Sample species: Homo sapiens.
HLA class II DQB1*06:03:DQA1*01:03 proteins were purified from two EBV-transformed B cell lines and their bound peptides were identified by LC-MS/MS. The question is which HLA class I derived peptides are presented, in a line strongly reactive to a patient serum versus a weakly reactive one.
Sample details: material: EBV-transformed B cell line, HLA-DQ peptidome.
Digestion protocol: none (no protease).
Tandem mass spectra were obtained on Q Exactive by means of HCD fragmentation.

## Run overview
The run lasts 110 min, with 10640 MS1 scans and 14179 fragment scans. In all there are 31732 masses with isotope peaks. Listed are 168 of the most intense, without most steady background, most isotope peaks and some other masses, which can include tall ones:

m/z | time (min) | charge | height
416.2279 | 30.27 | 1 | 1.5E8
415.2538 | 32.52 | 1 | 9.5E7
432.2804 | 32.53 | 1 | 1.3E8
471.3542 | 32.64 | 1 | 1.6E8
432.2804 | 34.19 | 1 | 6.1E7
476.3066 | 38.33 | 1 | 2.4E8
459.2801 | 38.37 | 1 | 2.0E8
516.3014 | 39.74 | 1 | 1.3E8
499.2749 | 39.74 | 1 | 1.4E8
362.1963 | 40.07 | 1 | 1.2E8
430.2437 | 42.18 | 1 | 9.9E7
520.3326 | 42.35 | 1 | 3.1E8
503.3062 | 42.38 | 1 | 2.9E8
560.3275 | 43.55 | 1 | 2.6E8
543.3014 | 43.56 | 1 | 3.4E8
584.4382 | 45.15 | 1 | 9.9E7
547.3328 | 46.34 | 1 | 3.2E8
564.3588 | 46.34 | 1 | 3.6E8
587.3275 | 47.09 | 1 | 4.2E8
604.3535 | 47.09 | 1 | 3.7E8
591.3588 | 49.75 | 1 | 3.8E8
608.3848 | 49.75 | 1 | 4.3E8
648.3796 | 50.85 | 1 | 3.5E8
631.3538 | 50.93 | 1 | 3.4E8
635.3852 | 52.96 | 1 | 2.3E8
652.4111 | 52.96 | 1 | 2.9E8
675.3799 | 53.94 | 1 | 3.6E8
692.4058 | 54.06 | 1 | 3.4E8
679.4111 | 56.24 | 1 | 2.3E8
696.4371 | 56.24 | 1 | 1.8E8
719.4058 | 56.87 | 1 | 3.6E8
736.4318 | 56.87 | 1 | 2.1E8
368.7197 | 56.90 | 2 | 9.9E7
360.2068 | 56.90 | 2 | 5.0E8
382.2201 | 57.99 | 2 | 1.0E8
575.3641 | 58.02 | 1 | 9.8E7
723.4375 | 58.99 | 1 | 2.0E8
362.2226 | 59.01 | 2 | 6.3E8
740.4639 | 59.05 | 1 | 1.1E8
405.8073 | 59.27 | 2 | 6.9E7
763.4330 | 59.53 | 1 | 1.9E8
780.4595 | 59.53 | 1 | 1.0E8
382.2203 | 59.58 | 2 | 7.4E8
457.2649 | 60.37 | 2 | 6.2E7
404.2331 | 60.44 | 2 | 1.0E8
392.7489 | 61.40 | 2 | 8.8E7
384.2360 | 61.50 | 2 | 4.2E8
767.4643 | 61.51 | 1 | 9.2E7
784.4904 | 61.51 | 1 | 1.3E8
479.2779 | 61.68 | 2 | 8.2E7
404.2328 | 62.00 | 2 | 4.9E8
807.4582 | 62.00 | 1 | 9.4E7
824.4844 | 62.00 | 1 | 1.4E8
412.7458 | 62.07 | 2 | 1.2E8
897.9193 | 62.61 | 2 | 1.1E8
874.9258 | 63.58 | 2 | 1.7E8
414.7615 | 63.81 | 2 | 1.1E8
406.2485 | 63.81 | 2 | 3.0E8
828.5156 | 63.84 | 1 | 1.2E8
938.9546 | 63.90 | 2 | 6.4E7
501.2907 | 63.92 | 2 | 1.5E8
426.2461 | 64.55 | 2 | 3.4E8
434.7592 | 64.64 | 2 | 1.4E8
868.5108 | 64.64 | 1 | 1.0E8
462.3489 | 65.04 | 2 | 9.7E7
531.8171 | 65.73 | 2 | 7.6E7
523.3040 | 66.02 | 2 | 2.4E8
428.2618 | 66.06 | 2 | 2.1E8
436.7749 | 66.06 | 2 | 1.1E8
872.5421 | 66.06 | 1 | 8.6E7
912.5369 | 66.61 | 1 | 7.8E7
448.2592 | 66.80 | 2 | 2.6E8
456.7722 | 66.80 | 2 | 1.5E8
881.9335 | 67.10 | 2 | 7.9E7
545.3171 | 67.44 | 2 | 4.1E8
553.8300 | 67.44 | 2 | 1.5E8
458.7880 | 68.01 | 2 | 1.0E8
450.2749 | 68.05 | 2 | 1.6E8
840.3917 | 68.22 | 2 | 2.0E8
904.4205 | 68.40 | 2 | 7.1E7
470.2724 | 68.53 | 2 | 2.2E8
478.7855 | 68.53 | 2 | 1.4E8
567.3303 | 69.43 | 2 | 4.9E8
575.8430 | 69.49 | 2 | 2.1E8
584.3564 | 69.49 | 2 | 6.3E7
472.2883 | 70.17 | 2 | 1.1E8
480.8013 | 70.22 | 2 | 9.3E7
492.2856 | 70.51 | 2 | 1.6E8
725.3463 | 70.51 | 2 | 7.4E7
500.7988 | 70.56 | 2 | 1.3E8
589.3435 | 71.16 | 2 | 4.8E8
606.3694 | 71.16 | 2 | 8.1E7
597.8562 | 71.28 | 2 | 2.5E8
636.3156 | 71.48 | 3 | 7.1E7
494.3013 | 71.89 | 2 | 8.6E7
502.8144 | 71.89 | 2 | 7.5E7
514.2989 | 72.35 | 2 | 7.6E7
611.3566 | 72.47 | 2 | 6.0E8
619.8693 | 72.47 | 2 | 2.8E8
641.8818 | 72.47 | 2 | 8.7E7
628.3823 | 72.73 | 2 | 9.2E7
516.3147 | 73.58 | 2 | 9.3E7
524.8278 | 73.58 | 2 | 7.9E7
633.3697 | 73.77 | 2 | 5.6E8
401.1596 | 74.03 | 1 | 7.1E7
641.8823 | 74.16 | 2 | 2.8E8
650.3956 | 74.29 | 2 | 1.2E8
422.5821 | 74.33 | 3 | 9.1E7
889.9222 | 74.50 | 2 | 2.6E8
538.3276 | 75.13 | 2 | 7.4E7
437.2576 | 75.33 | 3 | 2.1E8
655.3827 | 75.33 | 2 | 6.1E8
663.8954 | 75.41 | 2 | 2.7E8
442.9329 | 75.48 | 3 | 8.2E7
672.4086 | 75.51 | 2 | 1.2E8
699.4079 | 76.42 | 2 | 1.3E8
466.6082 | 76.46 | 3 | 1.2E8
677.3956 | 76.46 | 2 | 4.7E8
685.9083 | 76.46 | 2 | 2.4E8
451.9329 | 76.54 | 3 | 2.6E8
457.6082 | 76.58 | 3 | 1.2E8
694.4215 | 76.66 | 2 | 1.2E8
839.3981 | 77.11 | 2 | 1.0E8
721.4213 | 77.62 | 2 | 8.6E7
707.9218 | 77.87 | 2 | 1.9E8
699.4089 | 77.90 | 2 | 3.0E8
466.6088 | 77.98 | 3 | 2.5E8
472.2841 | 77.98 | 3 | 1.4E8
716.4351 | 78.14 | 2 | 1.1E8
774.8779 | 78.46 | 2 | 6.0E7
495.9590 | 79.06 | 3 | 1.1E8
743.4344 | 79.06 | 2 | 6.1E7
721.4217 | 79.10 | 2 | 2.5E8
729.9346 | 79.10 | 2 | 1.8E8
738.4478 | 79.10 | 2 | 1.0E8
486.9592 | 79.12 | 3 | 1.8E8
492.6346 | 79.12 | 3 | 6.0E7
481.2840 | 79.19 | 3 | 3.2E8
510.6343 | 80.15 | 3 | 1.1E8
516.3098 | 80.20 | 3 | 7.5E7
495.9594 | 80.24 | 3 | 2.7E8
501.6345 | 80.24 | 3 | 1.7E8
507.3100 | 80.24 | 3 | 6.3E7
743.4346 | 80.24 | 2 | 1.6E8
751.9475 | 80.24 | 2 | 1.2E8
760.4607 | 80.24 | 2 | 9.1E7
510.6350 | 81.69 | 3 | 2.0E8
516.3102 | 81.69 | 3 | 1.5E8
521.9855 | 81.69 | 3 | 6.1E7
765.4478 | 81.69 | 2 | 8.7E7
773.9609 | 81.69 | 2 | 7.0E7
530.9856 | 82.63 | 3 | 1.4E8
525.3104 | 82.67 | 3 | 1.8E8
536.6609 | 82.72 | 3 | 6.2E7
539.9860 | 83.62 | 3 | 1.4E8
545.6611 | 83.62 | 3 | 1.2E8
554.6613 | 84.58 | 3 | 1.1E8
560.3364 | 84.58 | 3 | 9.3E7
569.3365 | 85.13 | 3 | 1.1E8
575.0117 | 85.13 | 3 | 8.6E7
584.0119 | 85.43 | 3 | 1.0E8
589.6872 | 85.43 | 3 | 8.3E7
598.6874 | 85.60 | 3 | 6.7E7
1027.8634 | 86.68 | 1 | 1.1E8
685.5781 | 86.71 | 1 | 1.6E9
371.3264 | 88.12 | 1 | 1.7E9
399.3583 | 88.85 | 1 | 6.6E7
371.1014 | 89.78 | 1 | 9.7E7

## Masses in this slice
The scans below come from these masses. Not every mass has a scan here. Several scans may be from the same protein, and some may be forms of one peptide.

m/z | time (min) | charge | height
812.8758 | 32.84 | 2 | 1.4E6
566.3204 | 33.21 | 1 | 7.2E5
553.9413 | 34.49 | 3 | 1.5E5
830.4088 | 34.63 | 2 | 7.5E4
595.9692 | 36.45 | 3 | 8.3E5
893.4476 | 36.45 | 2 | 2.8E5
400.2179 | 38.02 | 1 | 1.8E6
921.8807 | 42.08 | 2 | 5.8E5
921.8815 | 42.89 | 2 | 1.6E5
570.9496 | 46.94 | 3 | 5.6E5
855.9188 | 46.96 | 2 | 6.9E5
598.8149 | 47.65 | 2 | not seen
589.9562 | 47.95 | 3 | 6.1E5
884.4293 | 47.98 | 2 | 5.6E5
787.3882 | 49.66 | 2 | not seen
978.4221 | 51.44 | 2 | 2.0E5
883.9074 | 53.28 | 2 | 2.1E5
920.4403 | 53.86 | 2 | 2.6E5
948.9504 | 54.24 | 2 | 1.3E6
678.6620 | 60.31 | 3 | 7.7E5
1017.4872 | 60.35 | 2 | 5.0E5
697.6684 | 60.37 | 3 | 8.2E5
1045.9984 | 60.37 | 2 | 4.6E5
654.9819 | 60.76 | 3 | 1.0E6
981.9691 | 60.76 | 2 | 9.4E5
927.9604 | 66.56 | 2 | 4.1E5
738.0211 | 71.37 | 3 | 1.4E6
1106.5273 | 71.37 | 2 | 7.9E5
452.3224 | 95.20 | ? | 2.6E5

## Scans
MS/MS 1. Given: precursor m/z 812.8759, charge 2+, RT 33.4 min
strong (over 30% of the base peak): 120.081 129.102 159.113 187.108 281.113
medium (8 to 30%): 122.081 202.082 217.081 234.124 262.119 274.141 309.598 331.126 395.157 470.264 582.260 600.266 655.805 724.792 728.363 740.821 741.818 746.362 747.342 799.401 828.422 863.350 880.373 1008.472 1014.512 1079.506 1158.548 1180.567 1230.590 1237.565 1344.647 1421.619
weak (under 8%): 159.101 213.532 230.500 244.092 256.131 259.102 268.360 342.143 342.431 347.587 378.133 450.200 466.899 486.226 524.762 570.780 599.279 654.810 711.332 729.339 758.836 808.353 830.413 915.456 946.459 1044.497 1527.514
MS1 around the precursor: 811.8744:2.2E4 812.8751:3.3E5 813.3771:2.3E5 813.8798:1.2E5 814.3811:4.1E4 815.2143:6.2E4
Peak labels: 120.081 imm(F), 159.113 a(2), 187.108 b(2), 202.082 internal-SN, 217.081 internal-SE, 234.124 internal-NF-CO, 244.092 internal-EN, 256.131 b(3)-H2O, 262.119 internal-NF, 274.141 b(3), 281.113 y(2), 331.126 internal-SEN, 378.133 y(3)-NH3, 395.157 y(3), 582.260 y(11)-NH3++, 599.279 b(7)-H2O, 600.266 b(7)-NH3, 728.363 b(8)-NH3, 746.362 b(15)++, 863.350 y(8)-NH3, 880.373 y(8), 1008.472 y(9), 1014.512 b(11), 1079.506 y(10), 1180.567 y(11), 1230.590 b(13), 1237.565 y(12), 1344.647 b(14), 1421.619 y(14)-NH3
Peptide call: SVSNGTAKPATSENFD
Certainty: 0.99

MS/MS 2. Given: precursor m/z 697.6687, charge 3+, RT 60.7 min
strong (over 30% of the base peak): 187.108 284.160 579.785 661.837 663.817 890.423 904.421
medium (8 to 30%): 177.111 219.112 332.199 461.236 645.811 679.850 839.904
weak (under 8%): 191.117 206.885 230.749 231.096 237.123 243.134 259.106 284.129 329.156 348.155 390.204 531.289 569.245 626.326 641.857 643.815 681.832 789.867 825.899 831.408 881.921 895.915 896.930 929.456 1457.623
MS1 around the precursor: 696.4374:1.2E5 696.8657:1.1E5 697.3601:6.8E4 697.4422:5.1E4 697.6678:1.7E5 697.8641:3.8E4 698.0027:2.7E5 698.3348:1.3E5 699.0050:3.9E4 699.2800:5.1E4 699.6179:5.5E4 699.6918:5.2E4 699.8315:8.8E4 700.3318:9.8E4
Peak labels: 187.108 y(2), 284.160 y(3), 329.156 b(3), 579.785 b(10)++, 643.815 b(11)++, 839.904 b(15)++, 881.921 y(16)++, 895.915 b(16)-NH3++, 904.421 b(16)++, 929.456 b(8)-NH3
Peptide call: GRDLNRSFPDQFSTGEPPA
Certainty: 0.90

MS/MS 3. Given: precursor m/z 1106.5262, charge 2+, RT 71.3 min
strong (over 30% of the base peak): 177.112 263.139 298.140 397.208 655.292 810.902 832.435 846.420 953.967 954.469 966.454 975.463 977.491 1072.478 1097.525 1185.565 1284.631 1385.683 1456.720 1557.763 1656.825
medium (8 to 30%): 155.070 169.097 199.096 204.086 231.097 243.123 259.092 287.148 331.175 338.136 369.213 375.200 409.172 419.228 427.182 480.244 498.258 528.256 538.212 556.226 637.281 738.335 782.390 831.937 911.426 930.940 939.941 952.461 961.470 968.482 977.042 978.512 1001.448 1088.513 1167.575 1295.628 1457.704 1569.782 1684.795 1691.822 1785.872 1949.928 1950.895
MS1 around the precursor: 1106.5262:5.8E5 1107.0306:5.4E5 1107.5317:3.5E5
Peak labels: 169.097 internal-PA, 231.097 a(2), 259.092 b(2), 263.139 y(2), 298.140 internal-EPA, 338.136 b(3)-H2O, 397.208 internal-PAEV, 409.172 b(4)-H2O, 427.182 b(4), 498.258 internal-PAEVT, 528.256 y(5), 538.212 b(5)-H2O, 556.226 b(5), 637.281 b(6)-H2O, 655.292 b(6), 738.335 b(7)-H2O, 911.426 b(17)++, 930.940 b(18)-H2O++, 939.941 b(18)++, 966.454 b(19)-H2O++, 968.482 y(19)-H2O++, 975.463 b(19)++, 977.491 y(19)++, 1001.448 y(9), 1072.478 y(10), 1097.525 precursor-H2O++, 1185.565 y(11), 1284.631 y(12), 1385.683 y(13), 1456.720 y(14), 1557.763 y(15), 1569.782 b(15), 1656.825 y(16), 1684.795 b(16), 1785.872 y(17), 1949.928 b(19)
Peptide call: EEPAEVTATVLASRDDHGAPF
Certainty: 0.99

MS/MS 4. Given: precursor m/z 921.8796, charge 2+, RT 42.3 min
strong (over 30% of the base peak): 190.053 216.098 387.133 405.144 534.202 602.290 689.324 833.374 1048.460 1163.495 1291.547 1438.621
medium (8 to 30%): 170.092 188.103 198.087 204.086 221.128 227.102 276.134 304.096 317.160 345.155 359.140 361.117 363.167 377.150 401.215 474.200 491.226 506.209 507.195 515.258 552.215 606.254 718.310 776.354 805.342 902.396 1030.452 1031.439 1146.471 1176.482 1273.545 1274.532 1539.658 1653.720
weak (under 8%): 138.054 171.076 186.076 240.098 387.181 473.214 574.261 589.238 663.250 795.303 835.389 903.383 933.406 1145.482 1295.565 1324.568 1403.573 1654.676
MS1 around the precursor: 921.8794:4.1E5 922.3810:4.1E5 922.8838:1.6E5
Peak labels: 188.103 internal-NT-CO, 190.053 b(1), 198.087 internal-NT-H2O, 216.098 internal-NT, 227.102 y(2)-H2O, 240.098 b(2)-CH4SO, 276.134 internal-FQ, 304.096 b(2), 345.155 internal-NTF-H2O, 363.167 internal-NTF, 377.150 a(3), 387.133 b(3)-H2O, 401.215 y(3), 405.144 b(3), 491.226 internal-NTFQ, 515.258 y(4), 534.202 b(4)-H2O, 552.215 b(4), 602.290 y(5), 663.250 b(5)-NH3, 689.324 y(6), 776.354 y(7), 795.303 b(6), 833.374 y(8), 902.396 y(9)-H2O, 903.383 y(9)-NH3, 1030.452 y(10)-H2O, 1031.439 y(10)-NH3, 1048.460 y(10), 1145.482 y(11)-H2O, 1146.471 y(11)-NH3, 1163.495 y(11), 1273.545 y(12)-H2O, 1274.532 y(12)-NH3, 1291.547 y(12), 1438.621 y(13), 1539.658 y(14), 1653.720 y(15)
Peptide call: (+42.01)-M(+15.99)NTFQDQSGSSSNREP
Certainty: 0.99

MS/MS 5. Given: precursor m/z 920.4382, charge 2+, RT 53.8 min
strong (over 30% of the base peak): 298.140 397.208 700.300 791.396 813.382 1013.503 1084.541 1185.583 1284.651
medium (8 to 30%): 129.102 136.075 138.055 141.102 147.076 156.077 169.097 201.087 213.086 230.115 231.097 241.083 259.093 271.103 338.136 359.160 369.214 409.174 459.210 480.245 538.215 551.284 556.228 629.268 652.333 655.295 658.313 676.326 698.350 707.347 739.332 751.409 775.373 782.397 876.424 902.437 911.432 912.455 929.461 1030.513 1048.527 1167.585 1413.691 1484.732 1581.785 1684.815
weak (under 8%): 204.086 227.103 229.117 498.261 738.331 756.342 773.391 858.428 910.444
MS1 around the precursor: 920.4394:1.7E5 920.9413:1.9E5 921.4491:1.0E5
Relative to scan 3, this peptide measures about 372.18 Da lighter. Recurring here: scan 3's b(2), b(5), b(6) and b(16). Shifted by that mass: that scan's y(5) to 156.077 (y(1) here), y(9) to 629.268 (y(5) here), y(10) to 700.300 (y(6) here), y(11) to 813.382 (y(7) here), y(12) to 912.455 (y(8) here).
Peak labels: 141.102 internal-PA-CO, 156.077 y(1), 169.097 internal-PA, 201.087 internal-AE, 227.103 internal-EP, 229.117 internal-EV, 231.097 a(2), 241.083 b(2)-H2O, 259.093 b(2), 271.103 y(2), 298.140 internal-EPA, 338.136 b(3)-H2O, 397.208 internal-PAEV, 409.174 b(4)-H2O, 538.215 b(5)-H2O, 556.228 b(5), 629.268 y(5), 655.295 b(6), 698.350 y(13)-H2O++, 700.300 y(6), 707.347 y(13)++, 738.331 b(7)-H2O, 756.342 b(7), 782.397 y(15)-H2O++, 791.396 y(15)++, 813.382 y(7), 911.432 precursor-H2O++, 912.455 y(8), 1013.503 y(9), 1084.541 y(10), 1167.585 y(11)-H2O, 1185.583 y(11), 1284.651 y(12), 1413.691 y(13), 1484.732 y(14), 1581.785 y(15), 1684.815 b(16)
Peptide call: EEPAEVTATVLASRDDH
Certainty: 0.99

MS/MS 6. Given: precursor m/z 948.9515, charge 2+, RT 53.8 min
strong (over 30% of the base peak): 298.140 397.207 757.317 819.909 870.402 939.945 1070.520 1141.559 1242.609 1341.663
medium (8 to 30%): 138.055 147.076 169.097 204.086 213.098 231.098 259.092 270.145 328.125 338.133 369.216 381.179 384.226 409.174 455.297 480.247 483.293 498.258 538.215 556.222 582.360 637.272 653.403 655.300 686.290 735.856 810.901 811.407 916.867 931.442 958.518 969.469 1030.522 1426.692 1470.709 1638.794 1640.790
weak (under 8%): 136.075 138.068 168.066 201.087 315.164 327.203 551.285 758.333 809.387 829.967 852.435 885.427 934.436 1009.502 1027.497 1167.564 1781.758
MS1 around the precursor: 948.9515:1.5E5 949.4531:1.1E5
Relative to scan 5, this peptide measures about 57.03 Da heavier. Shared peaks include scan 5's b(2), b(5) and b(6). Shifted by that mass: that scan's y(1) to 213.098 (y(2) here), y(2) to 328.125 (y(3) here), y(5) to 686.290 (y(6) here), y(6) to 757.317 (y(7) here), y(7) to 870.402 (y(8) here).
Peak labels: 169.097 internal-PA, 201.087 internal-AE, 213.098 y(2), 231.098 a(2), 259.092 b(2), 298.140 internal-EPA, 328.125 y(3), 338.133 b(3)-H2O, 397.207 internal-PAEV, 409.174 b(4)-H2O, 498.258 internal-PAEVT, 538.215 b(5)-H2O, 556.222 b(5), 637.272 b(6)-H2O, 655.300 b(6), 686.290 y(6), 735.856 y(14)++, 757.317 y(7), 810.901 y(16)-H2O++, 811.407 y(16)-NH3++, 819.909 y(16)++, 870.402 y(8), 939.945 precursor-H2O++, 969.469 y(9), 1009.502 b(10)-H2O, 1027.497 b(10), 1070.520 y(10), 1141.559 y(11), 1242.609 y(12), 1341.663 y(13), 1470.709 y(14), 1638.794 y(16)
Peptide call: EEPAEVTATVLASRDDHG
Certainty: 0.99

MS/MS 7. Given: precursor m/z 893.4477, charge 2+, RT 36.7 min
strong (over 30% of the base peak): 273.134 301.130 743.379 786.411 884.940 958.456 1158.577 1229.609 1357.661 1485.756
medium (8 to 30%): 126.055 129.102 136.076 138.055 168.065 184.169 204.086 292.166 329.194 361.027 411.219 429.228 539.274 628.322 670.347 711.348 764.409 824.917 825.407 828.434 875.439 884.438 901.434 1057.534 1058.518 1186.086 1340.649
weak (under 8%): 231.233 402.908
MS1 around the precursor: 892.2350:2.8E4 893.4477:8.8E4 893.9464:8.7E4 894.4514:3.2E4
Peak labels: 136.076 imm(Y), 273.134 a(2), 292.166 internal-YK, 301.130 b(2), 329.194 y(3), 411.219 b(3)-H2O, 429.228 b(3), 539.274 b(4)-H2O, 628.322 b(5), 670.347 y(13)-H2O++, 711.348 b(6)-H2O, 743.379 y(14)++, 786.411 y(7), 824.917 y(15)++, 828.434 b(7), 884.438 precursor-H2O++, 884.940 precursor-NH3++, 901.434 y(8), 958.456 y(9), 1057.534 y(10), 1158.577 y(11), 1229.609 y(12), 1340.649 y(13)-NH3, 1357.661 y(13), 1485.756 y(14)
Peptide call: HYKQATVGDINTERPG
Certainty: 0.99

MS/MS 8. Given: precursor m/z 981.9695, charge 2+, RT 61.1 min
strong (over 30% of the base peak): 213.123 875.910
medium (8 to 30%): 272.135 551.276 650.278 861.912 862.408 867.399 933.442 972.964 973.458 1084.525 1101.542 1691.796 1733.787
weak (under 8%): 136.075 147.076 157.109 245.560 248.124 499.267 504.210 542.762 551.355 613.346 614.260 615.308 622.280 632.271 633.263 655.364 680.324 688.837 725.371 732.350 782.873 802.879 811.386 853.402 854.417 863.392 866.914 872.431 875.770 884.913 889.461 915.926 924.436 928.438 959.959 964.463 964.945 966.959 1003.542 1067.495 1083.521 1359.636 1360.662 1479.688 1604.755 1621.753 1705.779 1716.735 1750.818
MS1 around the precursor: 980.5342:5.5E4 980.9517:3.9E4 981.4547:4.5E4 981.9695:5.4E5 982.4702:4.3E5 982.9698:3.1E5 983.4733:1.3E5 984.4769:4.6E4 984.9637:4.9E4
Peak labels: 213.123 y(2), 272.135 b(2), 499.267 b(4), 542.762 b(9)-NH3++, 551.276 b(9)++, 615.308 b(10)++, 655.364 b(5), 680.324 b(11)-NH3++, 688.837 b(11)++, 725.371 b(6)-NH3, 732.350 b(12)++, 782.873 b(13)++, 802.879 b(14)-NH3++, 811.386 b(14)++, 866.914 b(15)-H2O++, 867.399 b(15)-NH3++, 872.431 b(7)-NH3, 875.910 b(15)++, 889.461 b(7), 915.926 b(16)-NH3++, 924.436 b(16)++, 972.964 precursor-H2O++, 973.458 precursor-NH3++, 1083.521 b(9)-H2O, 1084.525 b(9)-NH3, 1101.542 b(9), 1359.636 b(11)-NH3, 1604.755 b(14)-NH3, 1621.753 b(14), 1691.796 y(15), 1733.787 b(15)-NH3, 1750.818 b(15)
Peptide call: RDLNRSFPDQFSTGEPP
Certainty: 0.99

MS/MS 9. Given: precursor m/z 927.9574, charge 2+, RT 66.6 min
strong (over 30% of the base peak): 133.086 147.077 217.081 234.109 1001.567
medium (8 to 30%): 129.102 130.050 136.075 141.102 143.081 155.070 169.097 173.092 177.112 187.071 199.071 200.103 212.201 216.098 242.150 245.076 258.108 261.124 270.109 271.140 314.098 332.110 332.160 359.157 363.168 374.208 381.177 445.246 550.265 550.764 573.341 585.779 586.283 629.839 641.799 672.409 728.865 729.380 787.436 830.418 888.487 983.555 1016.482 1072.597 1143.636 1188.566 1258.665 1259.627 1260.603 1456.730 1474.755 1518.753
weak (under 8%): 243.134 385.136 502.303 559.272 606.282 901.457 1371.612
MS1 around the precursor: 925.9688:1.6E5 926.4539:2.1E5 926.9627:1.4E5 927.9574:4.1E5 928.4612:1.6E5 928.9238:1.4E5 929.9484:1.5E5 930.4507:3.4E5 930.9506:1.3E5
Peak labels: 130.050 y(1)-NH3, 136.075 imm(Y), 141.102 a(2), 143.081 internal-AA, 147.077 y(1), 169.097 b(2), 187.071 internal-AD, 216.098 y(2)-H2O, 217.081 y(2)-NH3, 234.109 y(2), 245.076 internal-DE, 258.108 internal-AAD, 261.124 internal-PY, 314.098 internal-DES-H2O, 332.110 internal-DES, 332.160 b(3), 363.168 y(3)-H2O, 374.208 internal-PYL, 381.177 y(3), 445.246 b(4), 502.303 internal-PYLK, 573.341 b(5), 629.839 b(12)++, 672.409 b(6), 728.865 b(14)-H2O++, 787.436 b(7), 888.487 b(8), 983.555 b(9)-H2O, 1001.567 b(9), 1072.597 b(10), 1143.636 b(11), 1258.665 b(12), 1456.730 b(14)-H2O, 1474.755 b(14)
Peptide call: APYLKVDTIAADESFSQ
Certainty: 0.99

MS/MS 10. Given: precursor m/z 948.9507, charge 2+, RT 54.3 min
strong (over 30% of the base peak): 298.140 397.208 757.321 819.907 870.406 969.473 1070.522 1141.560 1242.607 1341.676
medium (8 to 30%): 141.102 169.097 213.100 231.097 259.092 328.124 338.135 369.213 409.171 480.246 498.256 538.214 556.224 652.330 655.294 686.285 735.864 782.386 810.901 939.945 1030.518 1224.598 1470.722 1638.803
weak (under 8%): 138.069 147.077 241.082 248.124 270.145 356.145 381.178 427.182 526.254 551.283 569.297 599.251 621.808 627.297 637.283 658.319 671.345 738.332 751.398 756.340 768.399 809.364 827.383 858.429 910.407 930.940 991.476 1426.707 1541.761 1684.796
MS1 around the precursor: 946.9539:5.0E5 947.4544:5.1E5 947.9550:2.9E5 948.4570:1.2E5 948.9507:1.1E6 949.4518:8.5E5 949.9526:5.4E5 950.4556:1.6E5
Same precursor as scan 6. Shared peaks include that scan's y(10), y(11), y(12), y(13), y(14), y(14)++, y(16) and y(16)++.
Peak labels: 141.102 internal-PA-CO, 169.097 internal-PA, 213.100 y(2), 231.097 a(2), 241.082 b(2)-H2O, 259.092 b(2), 298.140 internal-EPA, 328.124 y(3), 338.135 b(3)-H2O, 356.145 b(3), 397.208 internal-PAEV, 409.171 b(4)-H2O, 427.182 b(4), 498.256 internal-PAEVT, 538.214 b(5)-H2O, 556.224 b(5), 569.297 internal-PAEVTA, 599.251 y(5), 621.808 y(12)++, 627.297 a(6), 637.283 b(6)-H2O, 655.294 b(6), 671.345 y(13)++, 686.285 y(6), 735.864 y(14)++, 738.332 b(7)-H2O, 756.340 b(7), 757.321 y(7), 809.364 b(8)-H2O, 810.901 y(16)-H2O++, 819.907 y(16)++, 827.383 b(8), 870.406 y(8), 910.407 b(9)-H2O, 939.945 precursor-H2O++, 969.473 y(9), 1070.522 y(10), 1141.560 y(11), 1224.598 y(12)-H2O, 1242.607 y(12), 1341.676 y(13), 1470.722 y(14), 1541.761 y(15), 1638.803 y(16), 1684.796 b(16)
Peptide call: EEPAEVTATVLASRDDHG
Certainty: 0.99

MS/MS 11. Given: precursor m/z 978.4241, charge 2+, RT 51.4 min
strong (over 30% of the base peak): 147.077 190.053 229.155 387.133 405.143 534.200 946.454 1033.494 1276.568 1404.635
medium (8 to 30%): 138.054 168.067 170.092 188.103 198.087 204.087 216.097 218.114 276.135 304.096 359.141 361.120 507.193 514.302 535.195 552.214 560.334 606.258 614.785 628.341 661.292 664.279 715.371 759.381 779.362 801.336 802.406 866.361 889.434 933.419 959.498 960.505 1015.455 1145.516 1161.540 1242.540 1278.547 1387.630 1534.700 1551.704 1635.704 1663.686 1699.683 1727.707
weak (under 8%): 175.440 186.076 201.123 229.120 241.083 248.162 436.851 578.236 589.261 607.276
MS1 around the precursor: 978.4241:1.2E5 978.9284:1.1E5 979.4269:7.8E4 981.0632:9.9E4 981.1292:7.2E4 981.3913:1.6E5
Against scan 4, the neutral mass is about 113.09 Da heavier. Recurring here: scan 4's b(1), b(2), b(3) and b(4). Moved by the same mass: that scan's y(3) to 514.302 (y(4) here), y(4) to 628.341 (y(5) here), y(5) to 715.371 (y(6) here), y(6) to 802.406 (y(7) here), y(7) to 889.434 (y(8) here).
Peak labels: 188.103 internal-NT-CO, 190.053 b(1), 198.087 internal-NT-H2O, 216.097 internal-NT, 229.155 y(2), 276.135 internal-FQ, 304.096 b(2), 387.133 b(3)-H2O, 405.143 b(3), 514.302 y(4), 534.200 b(4)-H2O, 535.195 b(4)-NH3, 552.214 b(4), 628.341 y(5), 715.371 y(6), 802.406 y(7), 889.434 y(8), 946.454 y(9), 1033.494 y(10), 1161.540 y(11), 1276.568 y(12), 1387.630 y(13)-NH3, 1404.635 y(13), 1534.700 y(14)-NH3, 1551.704 y(14), 1635.704 y(15)-NH3, 1663.686 b(15)-CH4SO, 1727.707 b(15)
Peptide call: (+42.01)-M(+15.99)NTFQDQSGSSSNREPL
Certainty: 0.99

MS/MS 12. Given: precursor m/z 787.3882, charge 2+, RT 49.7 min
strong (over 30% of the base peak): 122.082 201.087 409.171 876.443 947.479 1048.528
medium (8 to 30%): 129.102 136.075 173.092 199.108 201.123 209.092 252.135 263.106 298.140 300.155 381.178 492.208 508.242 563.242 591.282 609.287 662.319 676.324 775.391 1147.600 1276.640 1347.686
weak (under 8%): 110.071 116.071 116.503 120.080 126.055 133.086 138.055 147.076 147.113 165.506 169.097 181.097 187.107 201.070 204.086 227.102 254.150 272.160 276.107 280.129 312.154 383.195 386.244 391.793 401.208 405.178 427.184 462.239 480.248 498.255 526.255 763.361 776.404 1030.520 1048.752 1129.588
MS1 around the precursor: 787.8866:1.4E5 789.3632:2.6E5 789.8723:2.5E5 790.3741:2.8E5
Peak labels: 169.097 internal-PA, 173.092 internal-TA, 199.108 a(2), 201.087 internal-AE, 201.123 internal-VT, 209.092 b(2)-H2O, 227.102 b(2), 254.150 internal-VTA-H2O, 272.160 internal-VTA, 280.129 b(3)-H2O, 298.140 b(3), 300.155 internal-AEV, 405.178 y(3), 409.171 b(4)-H2O, 427.184 b(4), 492.208 y(4), 498.255 a(5), 508.242 b(5)-H2O, 526.255 b(5), 563.242 y(5), 609.287 b(6)-H2O, 676.324 y(6), 775.391 y(7), 876.443 y(8), 947.479 y(9), 1030.520 y(10)-H2O, 1048.528 y(10), 1129.588 y(11)-H2O, 1147.600 y(11), 1276.640 y(12), 1347.686 y(13)
Peptide call: EPAEVTATVLASRDD
Certainty: 0.99

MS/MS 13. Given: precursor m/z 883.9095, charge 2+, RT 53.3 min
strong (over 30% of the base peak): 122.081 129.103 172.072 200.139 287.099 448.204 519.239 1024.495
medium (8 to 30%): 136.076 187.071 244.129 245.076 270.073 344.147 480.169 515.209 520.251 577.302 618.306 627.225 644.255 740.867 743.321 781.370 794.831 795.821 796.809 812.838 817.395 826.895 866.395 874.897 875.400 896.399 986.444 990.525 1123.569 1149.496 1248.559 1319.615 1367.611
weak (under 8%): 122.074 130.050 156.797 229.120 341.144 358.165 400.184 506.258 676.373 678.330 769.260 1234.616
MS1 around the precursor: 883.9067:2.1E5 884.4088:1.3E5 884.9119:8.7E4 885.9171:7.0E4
Peak labels: 136.076 imm(Y), 172.072 b(2), 187.071 internal-GE, 200.139 internal-AK, 229.120 internal-DL, 244.129 internal-KD, 245.076 y(2)-H2O, 270.073 b(3)-NH3, 287.099 b(3), 344.147 internal-DLD, 400.184 b(4), 448.204 y(4), 506.258 internal-VKDY, 515.209 b(5), 519.239 y(5), 618.306 y(6), 627.225 b(6)-NH3, 644.255 b(6), 740.867 y(13)++, 743.321 b(7), 781.370 y(7), 817.395 b(15)++, 826.895 y(15)++, 874.897 precursor-H2O++, 875.400 precursor-NH3++, 896.399 y(8), 986.444 b(9), 1024.495 y(9), 1123.569 y(10), 1149.496 b(10), 1234.616 y(11)-H2O, 1248.559 b(11), 1319.615 b(12), 1367.611 y(12)
Peptide call: NGDLDEVKDYVAKGED
Certainty: 0.99

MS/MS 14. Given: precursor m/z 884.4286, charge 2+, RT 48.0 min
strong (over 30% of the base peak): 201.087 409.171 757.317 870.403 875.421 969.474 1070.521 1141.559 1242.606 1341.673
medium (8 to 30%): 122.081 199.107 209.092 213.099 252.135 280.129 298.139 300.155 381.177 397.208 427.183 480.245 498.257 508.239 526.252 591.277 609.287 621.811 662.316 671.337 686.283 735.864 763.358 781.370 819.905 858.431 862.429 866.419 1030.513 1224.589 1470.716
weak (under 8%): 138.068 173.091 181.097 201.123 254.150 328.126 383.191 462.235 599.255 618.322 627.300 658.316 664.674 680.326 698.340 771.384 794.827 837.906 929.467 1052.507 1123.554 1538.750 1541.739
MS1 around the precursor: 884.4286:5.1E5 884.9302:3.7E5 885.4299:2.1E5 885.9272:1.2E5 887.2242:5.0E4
Compared with scan 10, the neutral mass is about 129.04 Da lighter. The peaks in common include scan 10's y(12), y(12)++, y(13), y(13)++, y(14), y(14)++, y(15) and y(16)++. Shifted by that mass: that scan's b(4) to 298.139 (b(3) here), b(5) to 427.183 (b(4) here), b(6) to 526.252 (b(5) here), b(7) to 627.300 (b(6) here), b(8) to 698.340 (b(7) here).
Peak labels: 173.091 internal-TA, 199.107 a(2), 201.087 internal-AE, 201.123 internal-VT, 209.092 b(2)-H2O, 213.099 y(2), 280.129 b(3)-H2O, 298.139 b(3), 300.155 internal-AEV, 328.126 y(3), 397.208 internal-PAEV, 409.171 b(4)-H2O, 427.183 b(4), 498.257 a(5), 508.239 b(5)-H2O, 526.252 b(5), 599.255 y(5), 609.287 b(6)-H2O, 621.811 y(12)++, 627.300 b(6), 671.337 y(13)++, 680.326 b(7)-H2O, 686.283 y(6), 698.340 b(7), 735.864 y(14)++, 757.317 y(7), 771.384 y(15)++, 781.370 b(8)-H2O, 819.905 y(16)++, 837.906 b(16)-H2O++, 870.403 y(8), 875.421 precursor-H2O++, 969.474 y(9), 1052.507 y(10)-H2O, 1070.521 y(10), 1123.554 y(11)-H2O, 1141.559 y(11), 1224.589 y(12)-H2O, 1242.606 y(12), 1341.673 y(13), 1470.716 y(14), 1538.750 b(15)-NH3, 1541.739 y(15)
Peptide call: EPAEVTATVLASRDDHG
Certainty: 0.99

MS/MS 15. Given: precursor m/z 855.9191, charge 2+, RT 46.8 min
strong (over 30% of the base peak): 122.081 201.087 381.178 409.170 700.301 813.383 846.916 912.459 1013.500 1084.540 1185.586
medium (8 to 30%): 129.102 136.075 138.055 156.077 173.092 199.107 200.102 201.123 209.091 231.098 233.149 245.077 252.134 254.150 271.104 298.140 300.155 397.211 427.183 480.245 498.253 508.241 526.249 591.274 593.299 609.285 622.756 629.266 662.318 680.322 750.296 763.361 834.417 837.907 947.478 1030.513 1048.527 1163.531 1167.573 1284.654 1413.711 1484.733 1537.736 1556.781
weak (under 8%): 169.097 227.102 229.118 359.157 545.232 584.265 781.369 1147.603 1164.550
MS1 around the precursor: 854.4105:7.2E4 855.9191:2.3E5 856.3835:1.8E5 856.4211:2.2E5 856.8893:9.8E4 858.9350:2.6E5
Compared with scan 14, this peptide measures about 57.02 Da lighter. Recurring here: scan 14's b(3), b(4) and b(5). Moved by the same mass: that scan's y(2) to 156.077 (y(1) here), y(3) to 271.104 (y(2) here), y(6) to 629.266 (y(5) here), y(7) to 700.301 (y(6) here), y(8) to 813.383 (y(7) here).
Peak labels: 156.077 y(1), 169.097 internal-PA, 173.092 internal-TA, 199.107 a(2), 201.087 internal-AE, 201.123 internal-VT, 209.091 b(2)-H2O, 227.102 b(2), 229.118 internal-EV, 271.104 y(2), 298.140 b(3), 300.155 internal-AEV, 397.211 internal-PAEV, 409.170 b(4)-H2O, 427.183 b(4), 498.253 y(9)-H2O++, 508.241 b(5)-H2O, 526.249 b(5), 593.299 y(11)++, 609.285 b(6)-H2O, 629.266 y(5), 680.322 b(7)-H2O, 700.301 y(6), 781.369 b(8)-H2O, 813.383 y(7), 846.916 precursor-H2O++, 912.459 y(8), 1013.500 y(9), 1084.540 y(10), 1167.573 y(11)-H2O, 1185.586 y(11), 1284.654 y(12), 1484.733 y(14)
Peptide call: EPAEVTATVLASRDDH
Certainty: 0.99

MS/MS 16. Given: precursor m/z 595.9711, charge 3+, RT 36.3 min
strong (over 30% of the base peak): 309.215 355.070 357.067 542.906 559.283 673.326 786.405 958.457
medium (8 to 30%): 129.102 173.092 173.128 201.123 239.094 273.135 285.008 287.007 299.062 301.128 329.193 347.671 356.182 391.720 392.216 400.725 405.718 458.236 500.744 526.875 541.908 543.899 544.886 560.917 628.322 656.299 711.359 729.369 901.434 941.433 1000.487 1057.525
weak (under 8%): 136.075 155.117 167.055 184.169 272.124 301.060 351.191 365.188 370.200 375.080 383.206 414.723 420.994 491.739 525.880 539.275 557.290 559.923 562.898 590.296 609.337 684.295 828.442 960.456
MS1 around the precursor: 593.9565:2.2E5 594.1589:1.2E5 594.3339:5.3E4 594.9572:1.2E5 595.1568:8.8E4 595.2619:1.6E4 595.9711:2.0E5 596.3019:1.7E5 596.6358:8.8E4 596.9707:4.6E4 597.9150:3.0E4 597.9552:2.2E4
Same neutral mass as scan 7, in a different charge state and at about the same time. Shared peaks include scan 7's b(2), b(5), b(7), y(3), y(7), y(8), y(9) and y(10).
Peak labels: 136.075 imm(Y), 173.092 y(2), 173.128 internal-TV-CO, 201.123 internal-TV, 272.124 internal-VGD, 273.135 a(2), 301.128 b(2), 329.193 y(3), 356.182 b(6)-H2O++, 365.188 b(6)++, 383.206 internal-ERP, 405.718 b(7)-H2O++, 414.723 b(7)++, 458.236 y(4), 491.739 b(9)-H2O++, 500.744 b(9)++, 539.275 b(4)-H2O, 557.290 b(4), 559.283 y(5), 590.296 precursor-NH3+++, 628.322 b(5), 656.299 y(6)-NH3, 673.326 y(6), 711.359 b(6)-H2O, 729.369 b(6), 786.405 y(7), 828.442 b(7), 901.434 y(8), 941.433 y(9)-NH3, 958.457 y(9), 1000.487 b(9), 1057.525 y(10)
Peptide call: HYKQATVGDINTERPG
Certainty: 0.90

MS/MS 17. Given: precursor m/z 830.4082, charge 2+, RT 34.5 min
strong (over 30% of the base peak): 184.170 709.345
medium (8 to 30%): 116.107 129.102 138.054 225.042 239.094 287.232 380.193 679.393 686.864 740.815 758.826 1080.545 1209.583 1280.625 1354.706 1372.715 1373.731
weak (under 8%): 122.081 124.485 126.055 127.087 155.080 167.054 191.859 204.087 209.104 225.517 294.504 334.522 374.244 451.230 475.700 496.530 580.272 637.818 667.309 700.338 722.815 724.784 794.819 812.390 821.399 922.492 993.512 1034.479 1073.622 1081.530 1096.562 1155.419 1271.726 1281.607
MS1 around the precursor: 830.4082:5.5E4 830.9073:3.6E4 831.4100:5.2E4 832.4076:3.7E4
Peak labels: 129.102 y(1)-H2O, 380.193 b(3), 451.230 b(4), 580.272 b(5), 667.309 b(6), 679.393 y(6), 700.338 y(13)-H2O++, 709.345 y(13)++, 821.399 precursor-H2O++, 993.512 y(9), 1080.545 y(10), 1209.583 y(11), 1280.625 y(12)
Peptide call: LEHAESAQDFASRAK
Certainty: 0.99

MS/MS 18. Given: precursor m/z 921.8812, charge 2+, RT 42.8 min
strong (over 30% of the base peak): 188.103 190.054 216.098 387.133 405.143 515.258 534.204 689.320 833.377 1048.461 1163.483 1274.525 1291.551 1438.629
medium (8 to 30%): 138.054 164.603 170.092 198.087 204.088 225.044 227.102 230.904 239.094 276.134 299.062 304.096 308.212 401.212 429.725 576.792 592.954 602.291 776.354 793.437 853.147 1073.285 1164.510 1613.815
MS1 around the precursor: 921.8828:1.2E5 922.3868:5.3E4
Same precursor as scan 4. Shared peaks include that scan's y(5), y(6), y(7), y(8), y(10), y(11), y(12) and y(13).
Peak labels: 188.103 internal-NT-CO, 190.054 b(1), 198.087 internal-NT-H2O, 216.098 internal-NT, 227.102 y(2)-H2O, 276.134 internal-FQ, 304.096 b(2), 387.133 b(3)-H2O, 401.212 y(3), 405.143 b(3), 515.258 y(4), 534.204 b(4)-H2O, 602.291 y(5), 689.320 y(6), 776.354 y(7), 833.377 y(8), 1048.461 y(10), 1163.483 y(11), 1274.525 y(12)-NH3, 1291.551 y(12), 1438.629 y(13)
Peptide call: (+42.01)-M(+15.99)NTFQDQSGSSSNREP
Certainty: 0.99

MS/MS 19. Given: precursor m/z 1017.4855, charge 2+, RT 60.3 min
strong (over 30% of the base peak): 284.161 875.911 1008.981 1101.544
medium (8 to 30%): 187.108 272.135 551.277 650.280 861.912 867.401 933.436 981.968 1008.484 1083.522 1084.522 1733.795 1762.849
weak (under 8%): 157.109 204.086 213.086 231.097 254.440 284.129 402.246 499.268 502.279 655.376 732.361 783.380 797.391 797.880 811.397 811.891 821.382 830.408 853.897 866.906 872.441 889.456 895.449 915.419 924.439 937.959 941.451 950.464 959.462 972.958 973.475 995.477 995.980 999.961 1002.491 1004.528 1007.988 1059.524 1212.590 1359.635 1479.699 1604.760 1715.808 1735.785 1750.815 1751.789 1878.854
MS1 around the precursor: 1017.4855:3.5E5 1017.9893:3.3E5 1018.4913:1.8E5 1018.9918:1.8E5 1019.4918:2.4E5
Compared with scan 2, the neutral mass is about 57.03 Da lighter. Recurring here: that scan's y(2) and y(3). Shifted by that mass, divided by the ion's charge: that scan's b(3) to 272.135 (b(2) here), b(10)++ to 551.277 (b(9)++ here), b(15)++ to 811.397 (b(14)++ here), b(16)++ to 875.911 (b(15)++ here).
Peak labels: 187.108 y(2), 213.086 internal-PD, 272.135 b(2), 284.161 y(3), 499.268 b(4), 551.277 b(9)++, 655.376 b(5), 732.361 b(12)++, 811.397 b(14)++, 811.891 b(14)++ isotope, 866.906 b(15)-H2O++, 867.401 b(15)-NH3++, 872.441 b(7)-NH3, 875.911 b(15)++, 889.456 b(7), 915.419 y(9)-H2O, 924.439 b(16)++, 933.436 y(9), 972.958 b(17)++, 1008.484 precursor-H2O++, 1008.981 precursor-NH3++, 1083.522 b(9)-H2O, 1084.522 b(9)-NH3, 1101.544 b(9), 1212.590 b(10)-NH3, 1359.635 b(11)-NH3, 1604.760 b(14)-NH3, 1733.795 b(15)-NH3, 1750.815 b(15), 1762.849 y(16)
Peptide call: RDLNRSFPDQFSTGEPPA
Certainty: 0.99

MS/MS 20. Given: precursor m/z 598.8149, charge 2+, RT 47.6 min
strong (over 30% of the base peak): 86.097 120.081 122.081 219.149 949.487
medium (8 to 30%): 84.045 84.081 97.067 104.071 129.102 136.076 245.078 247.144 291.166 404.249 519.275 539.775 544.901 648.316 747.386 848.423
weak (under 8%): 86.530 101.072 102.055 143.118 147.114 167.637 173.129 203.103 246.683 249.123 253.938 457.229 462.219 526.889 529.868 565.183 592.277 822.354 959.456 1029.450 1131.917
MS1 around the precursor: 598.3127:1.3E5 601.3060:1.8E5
Peak labels: none
Peptide call: no reliable match

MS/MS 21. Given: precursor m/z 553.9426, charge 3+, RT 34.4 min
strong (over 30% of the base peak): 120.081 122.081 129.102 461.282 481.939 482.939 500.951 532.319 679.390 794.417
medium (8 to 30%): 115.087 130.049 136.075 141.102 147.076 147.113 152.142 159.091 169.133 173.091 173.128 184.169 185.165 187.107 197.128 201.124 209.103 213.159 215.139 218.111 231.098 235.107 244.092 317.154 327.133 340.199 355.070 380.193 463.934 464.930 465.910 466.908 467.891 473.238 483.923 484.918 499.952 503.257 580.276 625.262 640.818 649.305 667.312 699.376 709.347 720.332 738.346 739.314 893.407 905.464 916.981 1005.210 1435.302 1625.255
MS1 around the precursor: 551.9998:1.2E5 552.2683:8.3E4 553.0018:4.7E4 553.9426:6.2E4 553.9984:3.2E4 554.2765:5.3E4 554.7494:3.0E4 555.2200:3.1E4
Same neutral mass as scan 17, in a different charge state and at about the same time. Shared peaks include that scan's b(3), b(5), b(6), y(6) and y(13)++.
Peak labels: 120.081 imm(F), 129.102 y(1)-H2O, 147.113 y(1), 201.124 y(2)-NH3, 215.139 a(2), 340.199 y(6)++, 380.193 b(3), 461.282 y(4), 532.319 y(5), 580.276 b(5), 640.818 y(12)++, 649.305 b(6)-H2O, 667.312 b(6), 679.390 y(6), 709.347 y(13)++, 720.332 b(7)-H2O, 738.346 b(7), 794.417 y(7), 905.464 y(8)-NH3
Peptide call: LEHAESAQDFASRAK
Certainty: 0.99

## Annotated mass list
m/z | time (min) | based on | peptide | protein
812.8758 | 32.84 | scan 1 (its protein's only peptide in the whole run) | SVSNGTAKPATSENFD | TMEM87B (rests on one peptide)
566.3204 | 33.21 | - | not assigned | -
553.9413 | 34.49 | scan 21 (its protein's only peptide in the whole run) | LEHAESAQDFASRAK | VMP1 (rests on one peptide)
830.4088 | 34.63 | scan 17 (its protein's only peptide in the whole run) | LEHAESAQDFASRAK | VMP1 (rests on one peptide)
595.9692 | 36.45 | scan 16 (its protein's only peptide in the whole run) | HYKQATVGDINTERPG | DBI (rests on one peptide)
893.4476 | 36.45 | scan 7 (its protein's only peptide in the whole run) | HYKQATVGDINTERPG | DBI (rests on one peptide)
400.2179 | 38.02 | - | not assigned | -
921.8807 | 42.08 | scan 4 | (+42.01)-M(+15.99)NTFQDQSGSSSNREP | NCOA4
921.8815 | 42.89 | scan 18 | (+42.01)-M(+15.99)NTFQDQSGSSSNREP | NCOA4
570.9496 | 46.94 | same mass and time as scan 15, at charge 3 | EPAEVTATVLASRDDH | ICAM3
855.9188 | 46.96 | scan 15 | EPAEVTATVLASRDDH | ICAM3
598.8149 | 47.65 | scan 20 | not assigned | -
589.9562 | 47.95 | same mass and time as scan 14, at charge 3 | EPAEVTATVLASRDDHG | ICAM3
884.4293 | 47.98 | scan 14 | EPAEVTATVLASRDDHG | ICAM3
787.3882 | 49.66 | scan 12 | EPAEVTATVLASRDD | ICAM3
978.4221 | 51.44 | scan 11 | (+42.01)-M(+15.99)NTFQDQSGSSSNREPL | NCOA4
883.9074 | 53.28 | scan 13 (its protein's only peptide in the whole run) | NGDLDEVKDYVAKGED | MTPN (rests on one peptide)
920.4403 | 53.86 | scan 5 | EEPAEVTATVLASRDDH | ICAM3
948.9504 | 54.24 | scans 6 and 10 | EEPAEVTATVLASRDDHG | ICAM3
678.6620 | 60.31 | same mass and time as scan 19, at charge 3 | RDLNRSFPDQFSTGEPPA | CPD
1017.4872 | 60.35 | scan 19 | RDLNRSFPDQFSTGEPPA | CPD
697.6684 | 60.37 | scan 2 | GRDLNRSFPDQFSTGEPPA | CPD
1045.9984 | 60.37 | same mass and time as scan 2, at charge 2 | GRDLNRSFPDQFSTGEPPA | CPD
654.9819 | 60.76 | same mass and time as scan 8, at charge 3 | RDLNRSFPDQFSTGEPP | CPD
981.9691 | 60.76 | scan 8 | RDLNRSFPDQFSTGEPP | CPD
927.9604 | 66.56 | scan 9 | APYLKVDTIAADESFSQ | EPHB1
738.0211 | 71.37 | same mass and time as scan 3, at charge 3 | EEPAEVTATVLASRDDHGAPF | ICAM3
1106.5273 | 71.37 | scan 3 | EEPAEVTATVLASRDDHGAPF | ICAM3
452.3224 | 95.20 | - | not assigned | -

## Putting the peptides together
- Scans 2, 8 and 19: 3 peptides of Carboxypeptidase D (CPD, O75976). These scans cover residues 213-231 of its 1380 residues.
- Scans 3, 5, 6, 10, 12, 14 and 15: 6 peptides of Intercellular adhesion molecule 3 (ICAM3, P32942). These scans cover residues 168-188 of its 547 residues.
- Scans 4, 11 and 18: 2 peptides of Nuclear receptor coactivator 4 (NCOA4, Q13772). These scans cover residues 1-17 of its 614 residues.